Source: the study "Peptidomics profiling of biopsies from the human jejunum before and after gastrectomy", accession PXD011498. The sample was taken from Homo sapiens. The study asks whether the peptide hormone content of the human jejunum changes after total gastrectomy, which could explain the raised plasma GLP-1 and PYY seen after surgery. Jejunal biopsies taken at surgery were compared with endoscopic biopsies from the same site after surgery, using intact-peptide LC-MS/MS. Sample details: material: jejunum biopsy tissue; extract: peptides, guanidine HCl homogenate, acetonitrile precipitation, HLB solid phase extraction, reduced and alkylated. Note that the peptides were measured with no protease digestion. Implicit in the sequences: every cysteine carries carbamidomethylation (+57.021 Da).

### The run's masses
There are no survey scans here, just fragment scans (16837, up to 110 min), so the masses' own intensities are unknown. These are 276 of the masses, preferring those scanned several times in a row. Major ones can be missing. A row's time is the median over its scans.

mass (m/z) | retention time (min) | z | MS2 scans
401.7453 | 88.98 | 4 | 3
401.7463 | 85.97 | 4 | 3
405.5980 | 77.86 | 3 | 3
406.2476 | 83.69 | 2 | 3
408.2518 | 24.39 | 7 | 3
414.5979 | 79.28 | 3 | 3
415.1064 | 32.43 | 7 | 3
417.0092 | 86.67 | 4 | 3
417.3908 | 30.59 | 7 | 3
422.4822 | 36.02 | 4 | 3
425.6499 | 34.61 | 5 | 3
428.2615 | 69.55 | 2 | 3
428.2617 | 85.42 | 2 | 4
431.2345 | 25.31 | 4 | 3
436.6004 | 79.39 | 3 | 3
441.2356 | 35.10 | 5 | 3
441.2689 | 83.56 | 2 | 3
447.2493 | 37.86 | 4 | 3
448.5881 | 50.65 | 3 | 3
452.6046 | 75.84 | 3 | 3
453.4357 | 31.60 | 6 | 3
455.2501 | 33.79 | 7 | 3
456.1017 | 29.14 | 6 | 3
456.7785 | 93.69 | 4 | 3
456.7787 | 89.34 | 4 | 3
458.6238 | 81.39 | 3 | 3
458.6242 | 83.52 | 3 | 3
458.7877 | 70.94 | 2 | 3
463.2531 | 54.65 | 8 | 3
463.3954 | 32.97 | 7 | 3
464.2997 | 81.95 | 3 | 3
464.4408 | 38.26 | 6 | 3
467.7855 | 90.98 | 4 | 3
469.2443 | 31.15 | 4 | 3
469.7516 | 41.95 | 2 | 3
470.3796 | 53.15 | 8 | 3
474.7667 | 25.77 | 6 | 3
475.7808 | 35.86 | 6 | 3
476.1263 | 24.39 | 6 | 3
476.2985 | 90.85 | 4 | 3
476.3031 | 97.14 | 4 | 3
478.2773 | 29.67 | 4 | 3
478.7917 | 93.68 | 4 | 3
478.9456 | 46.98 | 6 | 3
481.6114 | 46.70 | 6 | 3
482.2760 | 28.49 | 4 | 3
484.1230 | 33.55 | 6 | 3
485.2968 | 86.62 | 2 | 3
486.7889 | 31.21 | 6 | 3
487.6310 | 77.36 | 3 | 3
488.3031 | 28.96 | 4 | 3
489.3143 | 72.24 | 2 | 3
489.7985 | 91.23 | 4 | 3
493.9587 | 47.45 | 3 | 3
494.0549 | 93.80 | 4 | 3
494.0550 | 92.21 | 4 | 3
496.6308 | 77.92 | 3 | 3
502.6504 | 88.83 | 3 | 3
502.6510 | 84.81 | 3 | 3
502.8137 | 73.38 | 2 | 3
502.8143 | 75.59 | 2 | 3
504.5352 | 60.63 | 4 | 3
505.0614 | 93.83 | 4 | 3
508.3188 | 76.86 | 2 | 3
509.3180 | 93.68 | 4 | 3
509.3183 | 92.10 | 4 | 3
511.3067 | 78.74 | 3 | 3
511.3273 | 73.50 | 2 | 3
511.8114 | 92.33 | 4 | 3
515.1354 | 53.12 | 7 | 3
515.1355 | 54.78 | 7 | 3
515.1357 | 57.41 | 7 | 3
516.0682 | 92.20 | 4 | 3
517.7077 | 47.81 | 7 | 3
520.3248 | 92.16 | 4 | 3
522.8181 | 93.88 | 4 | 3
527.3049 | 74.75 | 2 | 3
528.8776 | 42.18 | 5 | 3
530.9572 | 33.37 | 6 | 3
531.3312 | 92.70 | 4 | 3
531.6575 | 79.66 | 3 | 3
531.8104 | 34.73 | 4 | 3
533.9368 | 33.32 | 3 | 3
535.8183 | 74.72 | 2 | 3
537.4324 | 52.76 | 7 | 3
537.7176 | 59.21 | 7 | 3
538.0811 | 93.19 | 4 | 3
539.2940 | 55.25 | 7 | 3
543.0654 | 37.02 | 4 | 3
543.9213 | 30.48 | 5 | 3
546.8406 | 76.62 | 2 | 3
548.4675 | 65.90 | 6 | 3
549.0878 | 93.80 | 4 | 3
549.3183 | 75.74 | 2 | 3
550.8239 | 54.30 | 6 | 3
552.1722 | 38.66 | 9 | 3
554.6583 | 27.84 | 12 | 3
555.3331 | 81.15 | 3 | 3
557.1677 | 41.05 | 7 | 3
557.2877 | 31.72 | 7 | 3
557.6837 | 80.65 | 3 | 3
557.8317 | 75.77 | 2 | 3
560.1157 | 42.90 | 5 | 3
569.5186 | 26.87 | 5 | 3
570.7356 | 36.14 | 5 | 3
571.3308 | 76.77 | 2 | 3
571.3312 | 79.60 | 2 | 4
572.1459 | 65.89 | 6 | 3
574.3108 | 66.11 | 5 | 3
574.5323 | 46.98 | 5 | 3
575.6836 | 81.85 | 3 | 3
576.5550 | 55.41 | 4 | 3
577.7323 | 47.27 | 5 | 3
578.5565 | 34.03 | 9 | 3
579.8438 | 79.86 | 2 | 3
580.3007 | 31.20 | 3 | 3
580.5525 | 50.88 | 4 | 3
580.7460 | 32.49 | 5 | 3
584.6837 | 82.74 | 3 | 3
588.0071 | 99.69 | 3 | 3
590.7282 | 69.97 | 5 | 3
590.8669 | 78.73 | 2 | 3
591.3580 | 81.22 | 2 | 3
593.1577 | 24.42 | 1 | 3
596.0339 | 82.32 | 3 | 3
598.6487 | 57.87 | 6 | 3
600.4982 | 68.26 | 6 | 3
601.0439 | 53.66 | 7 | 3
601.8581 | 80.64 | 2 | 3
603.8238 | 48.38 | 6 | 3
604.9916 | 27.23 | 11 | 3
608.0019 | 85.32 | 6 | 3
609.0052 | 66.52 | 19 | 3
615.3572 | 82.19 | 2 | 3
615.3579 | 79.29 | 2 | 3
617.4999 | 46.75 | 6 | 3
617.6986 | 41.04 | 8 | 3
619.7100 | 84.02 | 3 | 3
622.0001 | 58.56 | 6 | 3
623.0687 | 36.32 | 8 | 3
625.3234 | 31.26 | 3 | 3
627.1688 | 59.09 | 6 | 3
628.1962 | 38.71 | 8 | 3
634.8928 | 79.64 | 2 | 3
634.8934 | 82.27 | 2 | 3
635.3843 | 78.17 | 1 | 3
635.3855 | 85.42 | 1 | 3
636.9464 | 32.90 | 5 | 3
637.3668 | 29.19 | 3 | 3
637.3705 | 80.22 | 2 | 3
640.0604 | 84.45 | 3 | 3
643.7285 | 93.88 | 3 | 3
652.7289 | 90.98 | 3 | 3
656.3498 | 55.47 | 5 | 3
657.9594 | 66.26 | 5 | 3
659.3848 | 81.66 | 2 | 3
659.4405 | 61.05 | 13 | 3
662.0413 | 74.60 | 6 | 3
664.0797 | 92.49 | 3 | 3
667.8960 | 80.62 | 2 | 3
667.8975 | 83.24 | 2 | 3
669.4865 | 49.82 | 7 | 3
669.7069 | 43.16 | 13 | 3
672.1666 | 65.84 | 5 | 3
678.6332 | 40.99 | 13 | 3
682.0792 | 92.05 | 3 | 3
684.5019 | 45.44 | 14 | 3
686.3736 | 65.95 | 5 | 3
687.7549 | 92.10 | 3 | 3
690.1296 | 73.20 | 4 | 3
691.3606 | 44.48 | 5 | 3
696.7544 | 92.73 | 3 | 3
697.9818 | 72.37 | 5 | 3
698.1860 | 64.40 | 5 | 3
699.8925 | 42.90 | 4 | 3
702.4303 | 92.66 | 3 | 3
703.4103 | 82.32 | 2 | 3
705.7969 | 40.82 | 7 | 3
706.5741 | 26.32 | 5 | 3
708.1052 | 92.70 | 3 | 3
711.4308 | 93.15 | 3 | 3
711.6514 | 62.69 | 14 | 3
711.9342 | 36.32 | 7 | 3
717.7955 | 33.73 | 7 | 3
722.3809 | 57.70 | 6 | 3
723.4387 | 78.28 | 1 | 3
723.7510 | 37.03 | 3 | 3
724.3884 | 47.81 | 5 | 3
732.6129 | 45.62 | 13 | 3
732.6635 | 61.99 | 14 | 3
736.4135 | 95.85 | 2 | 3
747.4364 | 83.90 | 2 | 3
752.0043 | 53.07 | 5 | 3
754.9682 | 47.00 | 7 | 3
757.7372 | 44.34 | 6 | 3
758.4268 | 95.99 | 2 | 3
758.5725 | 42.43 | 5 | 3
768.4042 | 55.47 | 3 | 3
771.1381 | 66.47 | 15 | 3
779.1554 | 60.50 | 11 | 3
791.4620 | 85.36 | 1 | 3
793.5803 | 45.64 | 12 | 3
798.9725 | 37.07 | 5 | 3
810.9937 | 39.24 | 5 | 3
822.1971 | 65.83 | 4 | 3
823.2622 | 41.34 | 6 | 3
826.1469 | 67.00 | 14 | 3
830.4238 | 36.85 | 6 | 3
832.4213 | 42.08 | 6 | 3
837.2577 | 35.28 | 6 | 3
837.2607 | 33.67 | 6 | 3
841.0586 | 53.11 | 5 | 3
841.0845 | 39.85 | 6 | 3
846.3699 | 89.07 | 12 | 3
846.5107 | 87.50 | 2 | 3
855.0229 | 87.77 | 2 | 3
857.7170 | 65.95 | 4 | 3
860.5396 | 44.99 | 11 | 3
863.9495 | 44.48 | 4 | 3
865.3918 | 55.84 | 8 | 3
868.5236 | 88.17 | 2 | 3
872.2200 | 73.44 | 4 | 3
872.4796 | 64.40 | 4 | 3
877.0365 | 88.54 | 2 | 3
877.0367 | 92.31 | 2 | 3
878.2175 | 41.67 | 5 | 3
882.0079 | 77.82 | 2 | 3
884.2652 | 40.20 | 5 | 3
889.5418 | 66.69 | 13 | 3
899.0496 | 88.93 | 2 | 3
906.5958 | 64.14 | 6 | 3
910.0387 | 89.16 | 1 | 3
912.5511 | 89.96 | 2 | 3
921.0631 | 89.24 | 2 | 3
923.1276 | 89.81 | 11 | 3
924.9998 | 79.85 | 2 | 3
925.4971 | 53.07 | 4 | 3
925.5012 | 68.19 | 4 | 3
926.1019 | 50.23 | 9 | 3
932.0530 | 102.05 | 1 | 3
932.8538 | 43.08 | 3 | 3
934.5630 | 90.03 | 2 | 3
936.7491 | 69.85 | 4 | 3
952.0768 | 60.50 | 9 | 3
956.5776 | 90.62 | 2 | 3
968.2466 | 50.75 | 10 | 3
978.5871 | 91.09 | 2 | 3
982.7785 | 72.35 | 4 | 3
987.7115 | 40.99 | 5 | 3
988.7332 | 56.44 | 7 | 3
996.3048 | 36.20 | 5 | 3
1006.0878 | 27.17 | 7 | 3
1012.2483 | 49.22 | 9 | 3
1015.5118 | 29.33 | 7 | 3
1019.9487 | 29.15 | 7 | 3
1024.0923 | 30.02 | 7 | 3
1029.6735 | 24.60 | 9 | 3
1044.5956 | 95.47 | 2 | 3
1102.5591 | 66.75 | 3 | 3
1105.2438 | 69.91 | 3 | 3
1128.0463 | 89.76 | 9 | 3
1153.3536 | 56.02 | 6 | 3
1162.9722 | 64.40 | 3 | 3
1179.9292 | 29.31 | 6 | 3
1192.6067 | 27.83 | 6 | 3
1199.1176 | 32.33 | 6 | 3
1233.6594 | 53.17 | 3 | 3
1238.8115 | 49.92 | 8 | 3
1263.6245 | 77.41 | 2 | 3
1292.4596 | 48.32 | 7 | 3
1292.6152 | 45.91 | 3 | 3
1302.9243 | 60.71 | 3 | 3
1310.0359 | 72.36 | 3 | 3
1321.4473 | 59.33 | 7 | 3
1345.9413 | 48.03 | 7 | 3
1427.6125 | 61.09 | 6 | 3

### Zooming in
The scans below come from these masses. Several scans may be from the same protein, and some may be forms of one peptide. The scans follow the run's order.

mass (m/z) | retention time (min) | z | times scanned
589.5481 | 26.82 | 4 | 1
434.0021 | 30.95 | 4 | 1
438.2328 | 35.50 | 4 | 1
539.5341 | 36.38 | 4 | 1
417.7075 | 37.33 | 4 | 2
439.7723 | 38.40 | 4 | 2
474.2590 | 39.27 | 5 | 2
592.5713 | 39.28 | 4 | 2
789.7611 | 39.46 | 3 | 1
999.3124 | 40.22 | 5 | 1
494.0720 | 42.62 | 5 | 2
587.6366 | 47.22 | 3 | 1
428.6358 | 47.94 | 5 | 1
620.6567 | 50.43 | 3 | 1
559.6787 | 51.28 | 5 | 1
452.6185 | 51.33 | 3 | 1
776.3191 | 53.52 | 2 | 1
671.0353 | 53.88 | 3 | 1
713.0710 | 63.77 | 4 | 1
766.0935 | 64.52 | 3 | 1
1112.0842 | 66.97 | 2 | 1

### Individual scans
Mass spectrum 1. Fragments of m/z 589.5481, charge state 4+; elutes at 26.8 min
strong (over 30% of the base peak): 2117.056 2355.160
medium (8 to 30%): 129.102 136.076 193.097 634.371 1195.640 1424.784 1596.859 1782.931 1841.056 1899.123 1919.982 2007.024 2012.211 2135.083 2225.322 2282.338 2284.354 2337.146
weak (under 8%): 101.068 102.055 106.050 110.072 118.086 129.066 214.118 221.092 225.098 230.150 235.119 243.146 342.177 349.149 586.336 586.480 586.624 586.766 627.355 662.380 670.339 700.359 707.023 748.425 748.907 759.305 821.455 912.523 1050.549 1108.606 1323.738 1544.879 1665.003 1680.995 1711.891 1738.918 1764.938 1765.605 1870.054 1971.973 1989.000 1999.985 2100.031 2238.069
Peak assignments: immonium H = 110.072, y1 = 118.086, immonium Y = 136.076, a2 = 193.097, b2 = 221.092, internal SH = 225.098, internal TK = 230.150, internal KN = 243.146, b3 = 349.149, y5 = 634.371, y12^2 = 662.380, y14^2 = 748.425, b7 = 759.305, y10 = 1108.606, y11 = 1195.640, y12 = 1323.738, y13 = 1424.784, y15 = 1596.859, y16 = 1711.891, y17-H2O = 1764.938, y17 = 1782.931, y18 = 1919.982, y19-H2O = 1989.000, y19 = 2007.024, y20-H2O = 2117.056, y20 = 2135.083, b21 = 2238.069, precursor = 2355.160
Candidate: GYQSHADTATKSGSTTKNRFVV
Estimated confidence: almost certain
Next best: none in contention
From: Eukaryotic translation initiation factor 4E (EIF4E, P06730)

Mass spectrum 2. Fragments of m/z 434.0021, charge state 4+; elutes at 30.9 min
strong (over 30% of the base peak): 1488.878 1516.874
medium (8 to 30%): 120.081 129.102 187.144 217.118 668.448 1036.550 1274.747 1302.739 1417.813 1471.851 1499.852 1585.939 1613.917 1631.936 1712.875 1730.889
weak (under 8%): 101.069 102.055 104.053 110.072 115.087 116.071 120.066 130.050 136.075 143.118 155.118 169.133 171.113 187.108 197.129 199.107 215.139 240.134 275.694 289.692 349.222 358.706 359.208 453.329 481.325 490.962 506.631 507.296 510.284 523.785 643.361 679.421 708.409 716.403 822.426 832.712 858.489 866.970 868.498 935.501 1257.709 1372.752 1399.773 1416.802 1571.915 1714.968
Peak assignments: immonium Q = 101.069, y1-H2O = 102.055, y1 = 120.066, immonium F = 120.081, a2 = 187.144, b2-H2O = 197.129, y2-H2O = 199.107, b2 = 215.139, y2 = 217.118, y6^2 = 349.222, b4-H2O = 481.325, y6-H2O = 679.421, b8 = 1036.550, b10-H2O = 1302.739, y11-H2O = 1372.752, b11-H2O = 1399.773, b11 = 1417.813, a12 = 1488.878, b12-NH3 = 1499.852, b12 = 1516.874, a13 = 1585.939, b13 = 1613.917, y13 = 1631.936
Candidate: TLKRFFQDKRPVPT
Estimated confidence: highly likely
Next best: none in contention
From: Transmembrane emp24 domain-containing protein 1 (TMED1, Q13445)

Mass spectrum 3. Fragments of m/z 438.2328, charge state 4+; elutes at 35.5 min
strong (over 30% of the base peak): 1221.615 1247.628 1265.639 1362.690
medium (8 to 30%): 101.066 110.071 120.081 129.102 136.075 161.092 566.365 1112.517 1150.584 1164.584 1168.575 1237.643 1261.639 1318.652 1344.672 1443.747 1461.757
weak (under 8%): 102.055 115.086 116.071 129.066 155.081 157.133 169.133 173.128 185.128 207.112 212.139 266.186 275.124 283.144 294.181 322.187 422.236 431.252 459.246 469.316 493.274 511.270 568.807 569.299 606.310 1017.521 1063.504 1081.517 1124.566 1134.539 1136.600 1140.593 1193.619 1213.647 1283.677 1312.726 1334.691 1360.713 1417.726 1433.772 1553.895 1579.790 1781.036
Peak assignments: immonium E = 102.055, immonium H = 110.071, immonium F = 120.081, a2 = 157.133, y2 = 161.092, b2 = 185.128, internal HH = 275.124, internal PPV = 294.181, b3 = 322.187, internal PPVQ = 422.236, a4 = 431.252, b4 = 459.246, internal PPVQA = 493.274, b5 = 606.310, b10-H2O = 1150.584, a11 = 1237.643, b11-H2O = 1247.628, b11 = 1265.639, a12 = 1334.691, b12-H2O = 1344.672, b12 = 1362.690, a13 = 1433.772, b13-H2O = 1443.747, b13 = 1461.757
Candidate: LAHHFGKEFTPPVQAA
Estimated confidence: almost certain
Next best: none in contention
From: Hemoglobin subunit beta (HBB, P68871) (or a close relative)

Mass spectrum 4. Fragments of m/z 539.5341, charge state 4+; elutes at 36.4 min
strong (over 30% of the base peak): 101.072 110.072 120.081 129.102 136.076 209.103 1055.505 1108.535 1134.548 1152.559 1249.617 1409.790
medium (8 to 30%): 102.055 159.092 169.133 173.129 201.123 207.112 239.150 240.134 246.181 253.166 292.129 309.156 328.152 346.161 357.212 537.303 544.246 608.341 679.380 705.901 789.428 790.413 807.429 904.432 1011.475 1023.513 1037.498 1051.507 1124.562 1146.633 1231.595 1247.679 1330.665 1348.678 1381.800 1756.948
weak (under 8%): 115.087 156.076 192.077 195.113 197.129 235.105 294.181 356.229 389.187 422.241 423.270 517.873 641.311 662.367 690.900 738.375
Peak assignments: immonium Q = 101.072, immonium E = 102.055, immonium H = 110.072, immonium F = 120.081, immonium Y = 136.076, internal PV-CO = 169.133, internal PP = 195.113, internal PV = 197.129, b2 = 209.103, y2 = 246.181, internal YQ = 292.129, internal PPV = 294.181, b3-H2O = 328.152, b3 = 346.161, y3-H2O = 356.229, y3-NH3 = 357.212, internal PPVQ = 422.241, y4 = 537.303, y5 = 608.341, y6 = 679.380, y7-NH3 = 790.413, y7 = 807.429, b9-H2O = 1037.498, b9 = 1055.505, a10 = 1124.562, b10-H2O = 1134.548, b10 = 1152.559, b11-H2O = 1231.595, b11 = 1249.617, b12-H2O = 1330.665, b12 = 1348.678
Candidate: AHHFGKEFTPPVQAAYQKV
Estimated confidence: almost certain
Next best: none in contention
From: Hemoglobin subunit beta (HBB, P68871) (or a close relative)

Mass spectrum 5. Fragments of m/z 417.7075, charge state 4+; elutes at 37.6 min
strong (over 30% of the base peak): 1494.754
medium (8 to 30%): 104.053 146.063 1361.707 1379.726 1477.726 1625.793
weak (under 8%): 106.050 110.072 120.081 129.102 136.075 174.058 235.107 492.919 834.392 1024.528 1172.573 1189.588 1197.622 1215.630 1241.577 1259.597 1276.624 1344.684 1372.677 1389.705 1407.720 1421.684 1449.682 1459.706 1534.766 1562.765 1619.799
Peak assignments: immonium M = 104.053, y1 = 106.050, immonium H = 110.072, immonium F = 120.081, a1 = 146.063, b1 = 174.058, internal FS = 235.107, y10-NH3 = 1215.630, y11-H2O = 1361.707, y11 = 1379.726, a11 = 1421.684, b11 = 1449.682, y12-NH3 = 1477.726, y12 = 1494.754, a12 = 1534.766, b12 = 1562.765
Candidate: [Acetyl]-MDFSRRSFHRSLS
Estimated confidence: highly likely
Next best: none in contention
From: Keratin, type I cytoskeletal 20 (KRT20, P35900) (or a close relative)

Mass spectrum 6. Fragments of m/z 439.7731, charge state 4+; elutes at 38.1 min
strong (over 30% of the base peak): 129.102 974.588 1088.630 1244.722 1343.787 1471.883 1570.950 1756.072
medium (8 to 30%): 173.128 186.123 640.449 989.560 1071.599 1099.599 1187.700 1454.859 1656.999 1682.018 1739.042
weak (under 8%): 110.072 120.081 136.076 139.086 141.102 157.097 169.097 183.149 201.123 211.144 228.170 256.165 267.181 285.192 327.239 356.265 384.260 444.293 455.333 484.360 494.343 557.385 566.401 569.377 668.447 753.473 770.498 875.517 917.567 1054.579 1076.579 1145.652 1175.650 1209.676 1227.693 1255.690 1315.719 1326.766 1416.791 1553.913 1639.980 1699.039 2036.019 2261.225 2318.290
Peak assignments: immonium F = 120.081, internal VG-CO = 129.102, internal VG = 157.097, b2-NH3 = 169.097, b2 = 186.123, internal KV = 228.170, internal VGV = 256.165, b3-H2O = 267.181, b3 = 285.192, internal VKV = 327.239, internal KVK = 356.265, internal VKVG = 384.260, y4 = 444.293, internal KVKV = 455.333, b5-H2O = 494.343, b6 = 569.377, a7 = 640.449, b7 = 668.447, y7-NH3 = 753.473, y7 = 770.498, y8 = 917.567, y9 = 974.588, y10-NH3 = 1071.599, y10 = 1088.630, y11 = 1187.700, y12-NH3 = 1227.693, y12 = 1244.722, y13-NH3 = 1326.766, y13 = 1343.787, y14-NH3 = 1454.859, y14 = 1471.883, y15-NH3 = 1553.913, y15 = 1570.950, y16-NH3 = 1682.018, y16 = 1699.039, precursor = 1756.072
Candidate: GKVKVGVNGFGRIGRLV
Estimated confidence: almost certain
Next best: none in contention
From: Glyceraldehyde-3-phosphate dehydrogenase (GAPDH, P04406)

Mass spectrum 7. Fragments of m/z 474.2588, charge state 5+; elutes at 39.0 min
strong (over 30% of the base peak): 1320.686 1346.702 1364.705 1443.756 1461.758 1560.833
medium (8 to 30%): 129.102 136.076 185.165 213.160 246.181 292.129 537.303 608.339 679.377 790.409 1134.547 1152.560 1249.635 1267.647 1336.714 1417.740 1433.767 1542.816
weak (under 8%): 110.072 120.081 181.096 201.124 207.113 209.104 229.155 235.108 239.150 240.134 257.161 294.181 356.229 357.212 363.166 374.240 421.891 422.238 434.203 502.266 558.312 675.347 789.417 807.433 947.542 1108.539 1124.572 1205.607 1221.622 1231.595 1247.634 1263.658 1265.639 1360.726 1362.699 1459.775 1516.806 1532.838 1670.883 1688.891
Against scan 4, the neutral mass is about 212.15 Da heavier. Recurring here: scan 4's y2, y4, y5, y6 and y7. Shifted by that mass: scan 4's b3 to 558.312 (b5 here), b9 to 1267.647 (b11 here), b10 to 1364.705 (b12 here), b11 to 1461.758 (b13 here), b12 to 1560.833 (b14 here).
Peak assignments: immonium H = 110.072, immonium F = 120.081, immonium Y = 136.076, a2 = 185.165, internal AY-CO = 207.113, internal AH = 209.104, b2 = 213.160, y2-NH3 = 229.155, internal AY = 235.108, y2 = 246.181, internal QK = 257.161, internal YQ = 292.129, internal PPV = 294.181, y3-H2O = 356.229, y3-NH3 = 357.212, internal AYQ = 363.166, y3 = 374.240, internal PPVQ = 422.238, internal QAAY = 434.203, y4 = 537.303, b5 = 558.312, y5 = 608.339, y6 = 679.377, y7-NH3 = 790.409, y7 = 807.433, b11-H2O = 1249.635, b11 = 1267.647, a12 = 1336.714, b12-H2O = 1346.702, b12 = 1364.705, a13 = 1433.767, b13-H2O = 1443.756, b13 = 1461.758, a14 = 1532.838, b14-H2O = 1542.816, b14 = 1560.833, b15-H2O = 1670.883, b15 = 1688.891
Candidate: VLAHHFGKEFTPPVQAAYQKV
Estimated confidence: almost certain
Next best: none in contention
From: Hemoglobin subunit beta (HBB, P68871) (or a close relative)

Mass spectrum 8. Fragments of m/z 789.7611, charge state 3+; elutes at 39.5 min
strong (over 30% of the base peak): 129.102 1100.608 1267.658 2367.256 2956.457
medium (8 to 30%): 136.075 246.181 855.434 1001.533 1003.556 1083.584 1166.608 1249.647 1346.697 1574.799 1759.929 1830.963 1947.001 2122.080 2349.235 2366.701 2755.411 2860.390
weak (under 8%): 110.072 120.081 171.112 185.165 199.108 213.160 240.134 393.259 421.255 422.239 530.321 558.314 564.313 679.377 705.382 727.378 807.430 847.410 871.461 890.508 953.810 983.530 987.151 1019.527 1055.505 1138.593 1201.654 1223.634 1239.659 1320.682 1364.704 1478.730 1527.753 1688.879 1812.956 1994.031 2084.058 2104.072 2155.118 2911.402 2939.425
The same neutral mass as scan 7, at another charge and at about the same time. The peaks in common include that scan's b2, b5, b11, b12, b15, y2, y6 and y7.
Peak assignments: immonium H = 110.072, immonium F = 120.081, immonium Y = 136.075, internal TP-CO = 171.112, a2 = 185.165, internal TP = 199.108, b2 = 213.160, y2 = 246.181, a4 = 393.259, b4 = 421.255, internal PPVQ = 422.239, a5 = 530.321, b5 = 558.314, internal PPVQAA = 564.313, y6 = 679.377, b6 = 705.382, y7 = 807.430, b16-H2O^2 = 871.461, b9-H2O = 1001.533, y9 = 1003.556, y10-NH3 = 1083.584, y10 = 1100.608, b10 = 1166.608, y11 = 1201.654, a11 = 1239.659, b11-H2O = 1249.647, b11 = 1267.658, b12-H2O = 1346.697, b12 = 1364.704, b15 = 1688.879, b16 = 1759.929, b17-H2O = 1812.956, b17 = 1830.963, y17 = 1947.001, b18 = 1994.031, y18 = 2084.058, b19-H2O = 2104.072, b19 = 2122.080, y19 = 2155.118, precursor = 2367.256
Candidate: VLAHHFGKEFTPPVQAAYQKV
Estimated confidence: almost certain
Next best: none in contention
From: Hemoglobin subunit beta (HBB, P68871) (or a close relative)

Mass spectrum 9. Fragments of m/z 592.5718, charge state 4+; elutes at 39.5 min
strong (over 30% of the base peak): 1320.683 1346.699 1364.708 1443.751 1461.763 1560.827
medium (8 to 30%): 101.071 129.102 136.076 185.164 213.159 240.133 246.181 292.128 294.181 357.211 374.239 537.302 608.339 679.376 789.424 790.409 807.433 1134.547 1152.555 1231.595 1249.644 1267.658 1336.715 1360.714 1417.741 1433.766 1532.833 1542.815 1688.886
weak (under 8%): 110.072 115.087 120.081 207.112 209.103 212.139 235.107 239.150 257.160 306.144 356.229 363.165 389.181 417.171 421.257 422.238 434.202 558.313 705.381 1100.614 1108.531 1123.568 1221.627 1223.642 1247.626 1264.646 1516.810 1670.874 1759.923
The same neutral mass as scan 7, in a different charge state. Shared peaks include that scan's b14, b15, y2, y3, y4, y5, y6 and y7.
Peak assignments: immonium Q = 101.071, immonium H = 110.072, immonium F = 120.081, immonium Y = 136.076, a2 = 185.164, internal AY-CO = 207.112, internal AH = 209.103, b2 = 213.159, internal AY = 235.107, y2 = 246.181, internal QK = 257.160, internal YQ = 292.128, internal PPV = 294.181, internal AAY = 306.144, y3-H2O = 356.229, y3-NH3 = 357.211, internal AYQ = 363.165, y3 = 374.239, b4 = 421.257, internal PPVQ = 422.238, internal QAAY = 434.202, y4 = 537.302, b5 = 558.313, y5 = 608.339, y6 = 679.376, b6 = 705.381, y7-NH3 = 790.409, y7 = 807.433, y10 = 1100.614, b11-H2O = 1249.644, b11 = 1267.658, a12 = 1336.715, b12-H2O = 1346.699, b12 = 1364.708, a13 = 1433.766, b13-H2O = 1443.751, b13 = 1461.763, a14 = 1532.833, b14-H2O = 1542.815, b14 = 1560.827, b15-H2O = 1670.874, b15 = 1688.886, b16 = 1759.923
Candidate: VLAHHFGKEFTPPVQAAYQKV
Estimated confidence: almost certain
Next best: none in contention
From: Hemoglobin subunit beta (HBB, P68871) (or a close relative)

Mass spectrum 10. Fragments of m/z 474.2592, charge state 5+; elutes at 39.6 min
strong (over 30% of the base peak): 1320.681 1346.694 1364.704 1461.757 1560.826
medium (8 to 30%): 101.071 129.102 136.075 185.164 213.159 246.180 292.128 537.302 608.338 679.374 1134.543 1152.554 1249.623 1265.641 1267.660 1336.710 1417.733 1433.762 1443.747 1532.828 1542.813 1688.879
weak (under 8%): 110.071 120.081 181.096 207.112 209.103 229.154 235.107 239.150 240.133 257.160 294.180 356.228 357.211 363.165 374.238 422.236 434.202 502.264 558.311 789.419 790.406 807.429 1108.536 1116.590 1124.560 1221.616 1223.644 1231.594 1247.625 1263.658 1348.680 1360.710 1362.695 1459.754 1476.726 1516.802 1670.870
The same neutral mass as scan 9, in a different charge state and at about the same time. Recurring here: that scan's b14, b15, y2, y3, y4, y5, y6 and y7.
Peak assignments: immonium Q = 101.071, immonium H = 110.071, immonium F = 120.081, immonium Y = 136.075, a2 = 185.164, internal AY-CO = 207.112, internal AH = 209.103, b2 = 213.159, y2-NH3 = 229.154, internal AY = 235.107, y2 = 246.180, internal QK = 257.160, internal YQ = 292.128, internal PPV = 294.180, y3-H2O = 356.228, y3-NH3 = 357.211, internal AYQ = 363.165, y3 = 374.238, internal PPVQ = 422.236, internal QAAY = 434.202, y4 = 537.302, b5 = 558.311, y5 = 608.338, y6 = 679.374, y7-NH3 = 790.406, y7 = 807.429, b20-H2O^2 = 1116.590, b11 = 1267.660, a12 = 1336.710, b12-H2O = 1346.694, b12 = 1364.704, a13 = 1433.762, b13-H2O = 1443.747, y13-H2O = 1459.754, b13 = 1461.757, a14 = 1532.828, b14-H2O = 1542.813, b14 = 1560.826, b15-H2O = 1670.870, b15 = 1688.879
Candidate: VLAHHFGKEFTPPVQAAYQKV
Estimated confidence: almost certain
Next best: none in contention
From: Hemoglobin subunit beta (HBB, P68871) (or a close relative)

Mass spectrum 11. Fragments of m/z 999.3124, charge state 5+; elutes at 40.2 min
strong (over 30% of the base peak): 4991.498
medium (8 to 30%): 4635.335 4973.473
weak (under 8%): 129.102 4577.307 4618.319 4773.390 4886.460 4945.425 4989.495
Peak assignments: nothing assigned
Candidate: not identified

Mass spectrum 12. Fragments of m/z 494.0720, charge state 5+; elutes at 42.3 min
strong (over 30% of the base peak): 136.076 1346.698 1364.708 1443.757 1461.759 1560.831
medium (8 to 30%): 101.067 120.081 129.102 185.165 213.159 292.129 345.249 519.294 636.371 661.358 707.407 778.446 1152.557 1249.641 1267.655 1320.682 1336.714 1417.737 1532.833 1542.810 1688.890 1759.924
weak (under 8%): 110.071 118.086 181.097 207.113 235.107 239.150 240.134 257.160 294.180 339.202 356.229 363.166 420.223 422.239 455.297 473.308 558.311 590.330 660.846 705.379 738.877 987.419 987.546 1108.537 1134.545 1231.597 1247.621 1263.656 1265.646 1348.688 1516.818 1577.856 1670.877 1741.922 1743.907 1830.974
Against scan 8, the neutral mass is about 99.06 Da heavier. The peaks in common include scan 8's b2, b5, b6, b11, b12, b15, b16 and b17. Moved by the same mass: scan 8's y2 to 345.249 (y3 here), y6 to 778.446 (y7 here).
Peak assignments: immonium H = 110.071, y1 = 118.086, immonium F = 120.081, immonium Y = 136.076, a2 = 185.165, internal AY-CO = 207.113, b2 = 213.159, internal AY = 235.107, internal QK = 257.160, internal YQ = 292.129, internal PPV = 294.180, y3 = 345.249, internal QKV = 356.229, internal AYQ = 363.166, internal YQK = 420.223, internal PPVQ = 422.239, y4-H2O = 455.297, y4 = 473.308, internal YQKV = 519.294, b5 = 558.311, y5 = 636.371, b6 = 705.379, y6 = 707.407, y7 = 778.446, b11-H2O = 1249.641, b11 = 1267.655, a12 = 1336.714, b12-H2O = 1346.698, b12 = 1364.708, b13-H2O = 1443.757, b13 = 1461.759, a14 = 1532.833, b14-H2O = 1542.810, b14 = 1560.831, b15-H2O = 1670.877, b15 = 1688.890, b16-H2O = 1741.922, b16 = 1759.924, b17 = 1830.974
Candidate: VLAHHFGKEFTPPVQAAYQKVV
Estimated confidence: almost certain
Next best: none in contention
From: Hemoglobin subunit beta (HBB, P68871) (or a close relative)

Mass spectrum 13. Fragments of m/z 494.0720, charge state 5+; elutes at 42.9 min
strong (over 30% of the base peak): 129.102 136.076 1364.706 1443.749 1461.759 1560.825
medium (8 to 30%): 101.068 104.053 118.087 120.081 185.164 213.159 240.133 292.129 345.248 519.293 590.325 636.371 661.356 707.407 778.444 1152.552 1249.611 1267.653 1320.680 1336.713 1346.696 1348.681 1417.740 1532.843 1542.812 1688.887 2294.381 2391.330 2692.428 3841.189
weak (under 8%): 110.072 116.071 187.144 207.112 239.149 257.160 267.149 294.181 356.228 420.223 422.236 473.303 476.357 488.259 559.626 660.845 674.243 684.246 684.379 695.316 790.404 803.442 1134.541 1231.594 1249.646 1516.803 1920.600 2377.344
Same precursor as scan 12. The peaks in common include scan 12's b14, b15, y1, y3, y4, y5, y6 and y7.
Peak assignments: immonium H = 110.072, y1 = 118.087, immonium F = 120.081, immonium Y = 136.076, a2 = 185.164, b2 = 213.159, internal QK = 257.160, internal YQ = 292.129, internal PPV = 294.181, y3 = 345.248, internal QKV = 356.228, internal YQK = 420.223, internal PPVQ = 422.236, y4 = 473.303, internal YQKV = 519.293, y5 = 636.371, y6 = 707.407, y7 = 778.444, b11-H2O = 1249.646, b11 = 1267.653, a12 = 1336.713, b12-H2O = 1346.696, b12 = 1364.706, b13-H2O = 1443.749, b13 = 1461.759, b14-H2O = 1542.812, b14 = 1560.825, b15 = 1688.887
Candidate: VLAHHFGKEFTPPVQAAYQKVV
Estimated confidence: almost certain
Next best: none in contention
From: Hemoglobin subunit beta (HBB, P68871) (or a close relative)

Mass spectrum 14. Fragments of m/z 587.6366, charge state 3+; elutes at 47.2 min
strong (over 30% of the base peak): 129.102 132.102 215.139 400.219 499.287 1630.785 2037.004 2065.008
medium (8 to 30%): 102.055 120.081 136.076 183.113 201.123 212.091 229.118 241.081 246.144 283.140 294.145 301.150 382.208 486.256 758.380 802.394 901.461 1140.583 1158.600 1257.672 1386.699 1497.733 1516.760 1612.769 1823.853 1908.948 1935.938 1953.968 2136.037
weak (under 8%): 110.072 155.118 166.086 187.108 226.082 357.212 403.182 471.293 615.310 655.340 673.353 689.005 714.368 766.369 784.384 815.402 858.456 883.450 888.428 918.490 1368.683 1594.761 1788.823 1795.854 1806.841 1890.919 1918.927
Peak assignments: immonium E = 102.055, y1 = 132.102, y2-NH3 = 229.118, y2 = 246.144, b3-H2O = 283.140, b3 = 301.150, internal EVK = 357.212, b4-H2O = 382.208, b4 = 400.219, internal VSSE = 403.182, a5 = 471.293, internal EVKE = 486.256, b5 = 499.287, b7-H2O = 655.340, b7 = 673.353, b14^2 = 758.380, b8-H2O = 784.384, b8 = 802.394, b15^2 = 815.402, b9-H2O = 883.450, b9 = 901.461, b11-H2O = 1140.583, b11 = 1158.600, b12 = 1257.672, b13 = 1386.699, b14-H2O = 1497.733, b15-NH3 = 1612.769
Candidate: DGKVVSSEVKEVEENI
Estimated confidence: almost certain
Next best: none in contention
From: Keratin, type I cytoskeletal 20 (KRT20, P35900) (or a close relative)

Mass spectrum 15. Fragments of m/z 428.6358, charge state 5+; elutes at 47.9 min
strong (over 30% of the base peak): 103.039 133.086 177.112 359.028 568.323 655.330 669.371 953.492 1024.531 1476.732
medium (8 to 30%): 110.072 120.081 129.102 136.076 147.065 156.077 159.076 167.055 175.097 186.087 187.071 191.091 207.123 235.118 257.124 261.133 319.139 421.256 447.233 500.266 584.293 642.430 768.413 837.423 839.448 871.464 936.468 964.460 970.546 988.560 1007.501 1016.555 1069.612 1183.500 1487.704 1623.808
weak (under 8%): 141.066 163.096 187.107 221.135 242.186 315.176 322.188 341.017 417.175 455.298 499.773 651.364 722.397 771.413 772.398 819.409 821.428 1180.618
Peak assignments: immonium H = 110.072, immonium Y = 136.076, y1 = 156.077, internal ANA = 257.124, y2 = 319.139, internal LAH = 322.188, b4-NH3 = 417.175, y3 = 447.233, internal QKVV = 455.298, b10-H2O^2 = 499.773, b10-NH3^2 = 500.266, y4 = 584.293, y5 = 655.330, y6 = 768.413, b7-H2O = 771.413, b7-NH3 = 772.398, y7 = 839.448, b8-NH3 = 871.464, y8-NH3 = 936.468, y8 = 953.492, a10 = 988.560, y9-NH3 = 1007.501, b10 = 1016.555, y9 = 1024.531, y11 = 1180.618
Candidate: QAAYQKVVAGVANALAHKYH
Estimated confidence: almost certain
Next best: none in contention
From: Hemoglobin subunit beta (HBB, P68871) (or a close relative)

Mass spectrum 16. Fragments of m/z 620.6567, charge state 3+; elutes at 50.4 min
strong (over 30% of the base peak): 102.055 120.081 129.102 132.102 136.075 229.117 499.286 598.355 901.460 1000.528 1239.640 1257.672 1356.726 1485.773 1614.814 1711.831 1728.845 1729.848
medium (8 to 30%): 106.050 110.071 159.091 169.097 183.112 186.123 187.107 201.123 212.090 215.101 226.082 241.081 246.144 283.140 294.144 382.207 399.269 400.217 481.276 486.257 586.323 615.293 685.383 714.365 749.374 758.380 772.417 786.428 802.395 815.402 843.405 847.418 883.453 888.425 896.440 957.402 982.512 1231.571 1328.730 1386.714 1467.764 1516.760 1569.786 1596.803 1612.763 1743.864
Against scan 14, this peptide measures about 99.06 Da heavier. The peaks in common include that scan's y1 and y2. Moved by the same mass: that scan's b3 to 400.217 (b4 here), b4 to 499.286 (b5 here), b5 to 598.355 (b6 here), b7 to 772.417 (b8 here), b8 to 901.460 (b9 here).
Peak assignments: immonium E = 102.055, y1 = 132.102, internal GK = 186.123, a2 = 187.107, b2 = 215.101, y2-NH3 = 229.117, y2 = 246.144, b4-H2O = 382.207, b4 = 400.217, b5-H2O = 481.276, internal EVKE = 486.257, b5 = 499.286, b6 = 598.355, b7 = 685.383, b8 = 772.417, y7-NH3 = 843.405, b9-H2O = 883.453, b9 = 901.460, b10-H2O = 982.512, b10 = 1000.528, b12 = 1257.672, a13 = 1328.730, b13 = 1356.726, b14-H2O = 1467.764, b14 = 1485.773, b15-H2O = 1596.803, b15 = 1614.814, b16-NH3 = 1711.831, b16 = 1728.845, b16+i = 1729.848, y16-NH3 = 1743.864
Candidate: VDGKVVSSEVKEVEENI
Estimated confidence: almost certain
Next best: none in contention
From: Keratin, type I cytoskeletal 20 (KRT20, P35900) (or a close relative)

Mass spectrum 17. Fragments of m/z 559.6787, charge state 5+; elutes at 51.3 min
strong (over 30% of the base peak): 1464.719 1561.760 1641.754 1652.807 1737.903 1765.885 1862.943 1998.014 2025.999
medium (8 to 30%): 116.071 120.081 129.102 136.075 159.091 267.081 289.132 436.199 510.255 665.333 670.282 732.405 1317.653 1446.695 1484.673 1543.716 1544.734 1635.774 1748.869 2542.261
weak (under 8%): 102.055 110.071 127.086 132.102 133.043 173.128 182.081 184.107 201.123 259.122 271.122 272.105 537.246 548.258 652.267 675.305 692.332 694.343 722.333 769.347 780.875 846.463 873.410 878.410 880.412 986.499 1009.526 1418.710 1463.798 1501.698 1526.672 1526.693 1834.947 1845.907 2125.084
Peak assignments: immonium F = 120.081, immonium C(cam) = 133.043, immonium Y = 136.075, immonium W = 159.091, internal CK = 289.132, internal CKF = 436.199, y4 = 510.255, internal CKFT = 537.246, y5-H2O = 652.267, y5 = 670.282, y6 = 769.347, b6 = 846.463, b7 = 1009.526, b12-NH3 = 1635.774, b12 = 1652.807, a13 = 1737.903, b13-NH3 = 1748.869, b13 = 1765.885, a14 = 1834.947, b14-NH3 = 1845.907, b14 = 1862.943, a15 = 1998.014, b15 = 2025.999, b16 = 2125.084, b19-H2O = 2542.261
Candidate: FLRWKDYNCNVRLPYVCKFTD
Estimated confidence: highly likely
Next best: none in contention
From: Regenerating islet-derived protein 3-alpha (REG3A, Q06141)

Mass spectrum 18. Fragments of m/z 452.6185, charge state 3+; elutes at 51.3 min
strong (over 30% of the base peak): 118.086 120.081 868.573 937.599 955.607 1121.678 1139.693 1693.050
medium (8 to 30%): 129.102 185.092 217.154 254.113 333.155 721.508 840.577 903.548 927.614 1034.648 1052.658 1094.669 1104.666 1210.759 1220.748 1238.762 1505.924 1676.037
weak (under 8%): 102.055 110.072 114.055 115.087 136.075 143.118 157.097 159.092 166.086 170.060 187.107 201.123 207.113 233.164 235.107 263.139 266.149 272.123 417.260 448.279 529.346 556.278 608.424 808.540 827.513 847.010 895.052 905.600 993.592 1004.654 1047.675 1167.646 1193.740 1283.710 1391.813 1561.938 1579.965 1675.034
Peak assignments: y1 = 118.086, immonium F = 120.081, internal SP-CO = 157.097, internal SP = 185.092, internal SV = 187.107, internal FS-CO = 207.113, y2 = 217.154, internal FS = 235.107, internal SPS-H2O = 254.113, internal SPS = 272.123, b5 = 608.424, b6 = 721.508, a7 = 840.577, b7 = 868.573, a8 = 927.614, b8-H2O = 937.599, b8 = 955.607, b9-H2O = 1034.648, b9 = 1052.658, b10-H2O = 1121.678, b10 = 1139.693, a11 = 1210.759, b11-H2O = 1220.748, b11 = 1238.762
Candidate: KPRLLLFSPSVV
Estimated confidence: almost certain
Next best: none in contention
From: Complement C4-A (C4A, P0C0L4) (or a close relative)

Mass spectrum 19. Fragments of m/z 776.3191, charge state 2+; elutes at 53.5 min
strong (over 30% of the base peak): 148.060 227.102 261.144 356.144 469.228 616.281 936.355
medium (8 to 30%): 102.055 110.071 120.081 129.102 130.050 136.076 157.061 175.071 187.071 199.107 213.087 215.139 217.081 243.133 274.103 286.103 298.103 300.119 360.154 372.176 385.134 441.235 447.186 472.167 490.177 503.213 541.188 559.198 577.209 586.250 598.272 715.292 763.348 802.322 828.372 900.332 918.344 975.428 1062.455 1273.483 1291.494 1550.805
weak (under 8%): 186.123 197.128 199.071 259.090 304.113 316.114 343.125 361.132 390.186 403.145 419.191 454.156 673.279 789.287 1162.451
Peak assignments: immonium E = 102.055, immonium F = 120.081, y1-H2O = 130.050, y1 = 148.060, b2-H2O = 157.061, b2 = 175.071, internal EG = 187.071, internal SE-H2O = 199.071, internal PE-CO = 199.107, internal PD = 213.087, internal SE = 217.081, internal PE = 227.102, y2-H2O = 243.133, internal EE = 259.090, y2 = 261.144, internal SEG = 274.103, b3-H2O = 286.103, internal EGE-H2O = 298.103, internal SPD = 300.119, b3 = 304.113, internal EGE = 316.114, b4-H2O = 343.125, internal PEE = 356.144, internal PDF = 360.154, b4 = 361.132, y3-H2O = 372.176, y3 = 390.186, internal SEGE = 403.145, internal SPDF = 447.186, internal PEEL = 469.228, b5-H2O = 472.167, b5 = 490.177, internal FPEE = 503.213, b6-H2O = 559.198, b6 = 577.209, internal PDFPE = 586.250, y5-H2O = 598.272, y5 = 616.281, internal PDFPEE = 715.292, y6 = 763.348, b8 = 789.287, b9-H2O = 918.344, b9 = 936.355, y8 = 975.428, y9 = 1062.455, b11 = 1162.451, b12-H2O = 1273.483, b12 = 1291.494
Candidate: SSEGESPDFPEELE
Estimated confidence: almost certain
Next best: none in contention
From: VIP peptides (VIP, P01282)

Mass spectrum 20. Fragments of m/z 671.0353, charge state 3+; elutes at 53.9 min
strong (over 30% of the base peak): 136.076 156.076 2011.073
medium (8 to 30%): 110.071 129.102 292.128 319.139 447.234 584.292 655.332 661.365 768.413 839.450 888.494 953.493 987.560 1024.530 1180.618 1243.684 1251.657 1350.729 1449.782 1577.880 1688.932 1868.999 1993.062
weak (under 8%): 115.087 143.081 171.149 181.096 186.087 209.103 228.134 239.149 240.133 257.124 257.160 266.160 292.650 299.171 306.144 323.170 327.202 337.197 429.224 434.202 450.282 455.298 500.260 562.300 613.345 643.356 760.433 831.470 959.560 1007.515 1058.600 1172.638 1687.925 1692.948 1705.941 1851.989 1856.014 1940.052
Compared with scan 15, this peptide measures about 128.06 Da lighter. Shared peaks include that scan's y3, y4, y5, y6, y7, y8, y9 and y11. Moved by the same mass: that scan's b10 to 888.494 (b9 here).
Peak assignments: immonium H = 110.071, a2 = 115.087, immonium Y = 136.076, b2 = 143.081, y1 = 156.076, internal AN = 186.087, internal AH = 209.103, internal VAG = 228.134, internal ANA = 257.124, internal QK = 257.160, internal HK = 266.160, internal YQ = 292.128, y4^2 = 292.650, internal NAL = 299.171, b3 = 306.144, y2 = 319.139, internal VVAG = 327.202, internal AHK = 337.197, y3-H2O = 429.224, b4 = 434.202, y3 = 447.234, internal LAHK = 450.282, internal QKVV = 455.298, internal AHKY = 500.260, b5 = 562.300, y4 = 584.292, b6-H2O = 643.356, y5 = 655.332, b6 = 661.365, b7 = 760.433, y6 = 768.413, b8 = 831.470, y7 = 839.450, b9 = 888.494, y8 = 953.493, a10 = 959.560, b10 = 987.560, y9 = 1024.530, b11 = 1058.600, b12 = 1172.638, y11 = 1180.618, b13 = 1243.684, y12 = 1251.657, y13 = 1350.729, y14 = 1449.782, y15 = 1577.880, y16-NH3 = 1688.932, b17 = 1692.948, y16 = 1705.941, y17-NH3 = 1851.989, b18 = 1856.014, y17 = 1868.999, y18 = 1940.052, precursor = 2011.073
Candidate: AAYQKVVAGVANALAHKYH
Estimated confidence: almost certain
Next best: none in contention
From: Hemoglobin subunit beta (HBB, P68871) (or a close relative)

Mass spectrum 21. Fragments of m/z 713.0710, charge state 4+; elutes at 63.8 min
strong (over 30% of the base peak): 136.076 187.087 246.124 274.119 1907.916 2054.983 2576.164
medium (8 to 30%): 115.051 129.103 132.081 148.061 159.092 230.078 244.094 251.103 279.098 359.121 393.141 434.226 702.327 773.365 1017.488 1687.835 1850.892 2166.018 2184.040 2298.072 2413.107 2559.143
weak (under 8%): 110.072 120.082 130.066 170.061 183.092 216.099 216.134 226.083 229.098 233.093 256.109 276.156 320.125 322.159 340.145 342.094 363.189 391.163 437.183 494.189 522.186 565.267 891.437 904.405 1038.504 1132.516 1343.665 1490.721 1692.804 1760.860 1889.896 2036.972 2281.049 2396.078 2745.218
Peak assignments: immonium H = 110.072, immonium F = 120.082, immonium Y = 136.076, y1 = 148.061, immonium W = 159.092, internal NE-CO = 216.099, internal SK = 216.134, internal NE-H2O = 226.083, internal DN = 230.078, internal YS-H2O = 233.093, internal NE = 244.094, a2 = 246.124, internal YS = 251.103, b2-H2O = 256.109, b2 = 274.119, y2 = 276.156, internal YD = 279.098, internal MAH = 340.145, internal DNE = 359.121, y3 = 363.189, internal NEF = 391.163, internal YDN = 393.141, y4 = 434.226, b3 = 437.183, internal YDNE = 522.186, y5 = 565.267, y6 = 702.327, y7 = 773.365, y8 = 904.405, y9 = 1017.488, y10 = 1132.516, y15 = 1687.835, y16 = 1850.892, y17-H2O = 1889.896, y17 = 1907.916, y18-H2O = 2036.972, y18 = 2054.983, y19-H2O = 2166.018, y19 = 2184.040, y20-NH3 = 2281.049, y20 = 2298.072, y21-NH3 = 2396.078, y21 = 2413.107, y22-NH3 = 2559.143, y22 = 2576.164, y23-NH3 = 2745.218
Candidate: SWYDNEFGYSNRVVDLMAHMASKE
Estimated confidence: almost certain
Next best: none in contention
From: Glyceraldehyde-3-phosphate dehydrogenase (GAPDH, P04406)

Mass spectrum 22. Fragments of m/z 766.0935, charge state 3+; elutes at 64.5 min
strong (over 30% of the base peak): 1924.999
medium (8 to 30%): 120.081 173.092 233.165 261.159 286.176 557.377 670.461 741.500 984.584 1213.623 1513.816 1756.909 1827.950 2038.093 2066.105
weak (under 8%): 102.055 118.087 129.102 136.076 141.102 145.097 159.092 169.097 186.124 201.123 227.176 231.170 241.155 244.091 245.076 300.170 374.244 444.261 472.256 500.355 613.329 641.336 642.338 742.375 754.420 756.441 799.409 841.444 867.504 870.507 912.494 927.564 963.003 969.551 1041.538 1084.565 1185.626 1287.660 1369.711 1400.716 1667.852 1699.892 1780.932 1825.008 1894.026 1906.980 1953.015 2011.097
Peak assignments: immonium E = 102.055, y1 = 118.087, a2 = 145.097, immonium W = 159.092, b2 = 173.092, y2 = 231.170, internal GGE = 244.091, b3 = 286.176, a4 = 444.261, b4 = 472.256, y4 = 500.355, y5 = 557.377, y6 = 670.461, y7 = 741.500, b7 = 756.441, y9 = 927.564, b9 = 969.551, y10 = 984.584, a11 = 1185.626, b11 = 1213.623, b13 = 1369.711, y18 = 1825.008, b19 = 1953.015, y19 = 2011.097, b20 = 2066.105
Candidate: TALWGKVNVDEVGGEALGRLLV
Estimated confidence: almost certain
Next best: none in contention
From: Hemoglobin subunit beta (HBB, P68871) (or a close relative)

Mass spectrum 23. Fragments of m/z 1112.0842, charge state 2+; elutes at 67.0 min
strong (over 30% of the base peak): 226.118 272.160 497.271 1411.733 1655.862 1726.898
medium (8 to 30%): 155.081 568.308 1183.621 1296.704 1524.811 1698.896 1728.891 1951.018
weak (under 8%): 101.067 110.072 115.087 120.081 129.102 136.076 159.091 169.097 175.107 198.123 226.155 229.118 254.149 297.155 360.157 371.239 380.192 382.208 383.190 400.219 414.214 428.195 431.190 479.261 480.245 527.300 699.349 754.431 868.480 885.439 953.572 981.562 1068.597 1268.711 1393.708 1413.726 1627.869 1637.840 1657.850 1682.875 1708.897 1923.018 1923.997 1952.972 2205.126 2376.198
Peak assignments: internal PG = 155.081, immonium W = 159.091, internal AP = 169.097, y2 = 175.107, internal PQ-CO = 198.123, internal PQ = 226.118, internal DI = 229.118, y3-H2O = 254.149, y3 = 272.160, internal APQ = 297.155, internal DLM = 360.157, internal PQPG = 380.192, y4-H2O = 382.208, y4-NH3 = 383.190, y4 = 400.219, b4 = 414.214, internal MAPQ = 428.195, y5-NH3 = 480.245, y5 = 497.271, b5 = 527.300, y6 = 568.308, y7 = 699.349, b7 = 754.431, b8 = 868.480, a9 = 953.572, b9 = 981.562, b10 = 1068.597, b11 = 1183.621, a12 = 1268.711, b12 = 1296.704, b13-H2O = 1393.708, b13 = 1411.733, b14 = 1524.811, a15 = 1627.869, b15-H2O = 1637.840, b15 = 1655.862, a16 = 1698.896, b16-H2O = 1708.897, b16 = 1726.898
Candidate: AGVWLARNLSDIDLMAPQPGV
Estimated confidence: almost certain
Next best: none in contention
From: Mitochondrial import receptor subunit TOM6 homolog (TOMM6, Q96B49)

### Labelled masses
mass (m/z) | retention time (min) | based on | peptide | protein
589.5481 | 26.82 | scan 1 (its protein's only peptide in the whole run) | GYQSHADTATKSGSTTKNRFVV | EIF4E (rests on one peptide)
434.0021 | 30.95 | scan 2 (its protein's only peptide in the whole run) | TLKRFFQDKRPVPT | TMED1 (rests on one peptide)
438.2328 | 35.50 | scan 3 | LAHHFGKEFTPPVQAA | HBB (or a close relative)
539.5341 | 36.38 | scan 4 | AHHFGKEFTPPVQAAYQKV | HBB (or a close relative)
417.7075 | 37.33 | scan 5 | [Acetyl]-MDFSRRSFHRSLS | KRT20 (or a close relative)
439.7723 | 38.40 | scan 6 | GKVKVGVNGFGRIGRLV | GAPDH
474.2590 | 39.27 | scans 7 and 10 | VLAHHFGKEFTPPVQAAYQKV | HBB (or a close relative)
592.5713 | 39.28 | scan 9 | VLAHHFGKEFTPPVQAAYQKV | HBB (or a close relative)
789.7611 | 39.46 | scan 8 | VLAHHFGKEFTPPVQAAYQKV | HBB (or a close relative)
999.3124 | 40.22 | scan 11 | unassigned | -
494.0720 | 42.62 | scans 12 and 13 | VLAHHFGKEFTPPVQAAYQKVV | HBB (or a close relative)
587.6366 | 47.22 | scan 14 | DGKVVSSEVKEVEENI | KRT20 (or a close relative)
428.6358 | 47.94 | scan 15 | QAAYQKVVAGVANALAHKYH | HBB (or a close relative)
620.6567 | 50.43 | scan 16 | VDGKVVSSEVKEVEENI | KRT20 (or a close relative)
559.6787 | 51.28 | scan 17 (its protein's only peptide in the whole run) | FLRWKDYNCNVRLPYVCKFTD | REG3A (rests on one peptide)
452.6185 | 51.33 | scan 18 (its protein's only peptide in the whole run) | KPRLLLFSPSVV | C4A (or a close relative) (rests on one peptide)
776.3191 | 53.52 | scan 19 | SSEGESPDFPEELE | VIP
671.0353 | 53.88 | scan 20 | AAYQKVVAGVANALAHKYH | HBB (or a close relative)
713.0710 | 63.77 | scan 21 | SWYDNEFGYSNRVVDLMAHMASKE | GAPDH
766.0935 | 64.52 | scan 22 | TALWGKVNVDEVGGEALGRLLV | HBB (or a close relative)
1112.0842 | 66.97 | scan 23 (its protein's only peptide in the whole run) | AGVWLARNLSDIDLMAPQPGV | TOMM6 (rests on one peptide)

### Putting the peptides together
- Scans 3, 4, 7, 8, 9, 10, 12, 13, 15, 20 and 22: 7 peptides of Hemoglobin subunit beta (HBB, P68871). These scans cover residues 13-34 and 114-147 of its 147 residues. 2 of the peptides could also come from a close relative.
- Scans 5, 14 and 16: 3 peptides of Keratin, type I cytoskeletal 20 (KRT20, P35900). These scans cover residues 1-13 and 408-424 of its 424 residues.
- Scans 6 and 21: 2 peptides of Glyceraldehyde-3-phosphate dehydrogenase (GAPDH, P04406). These scans cover residues 2-18 and 312-335 of its 335 residues.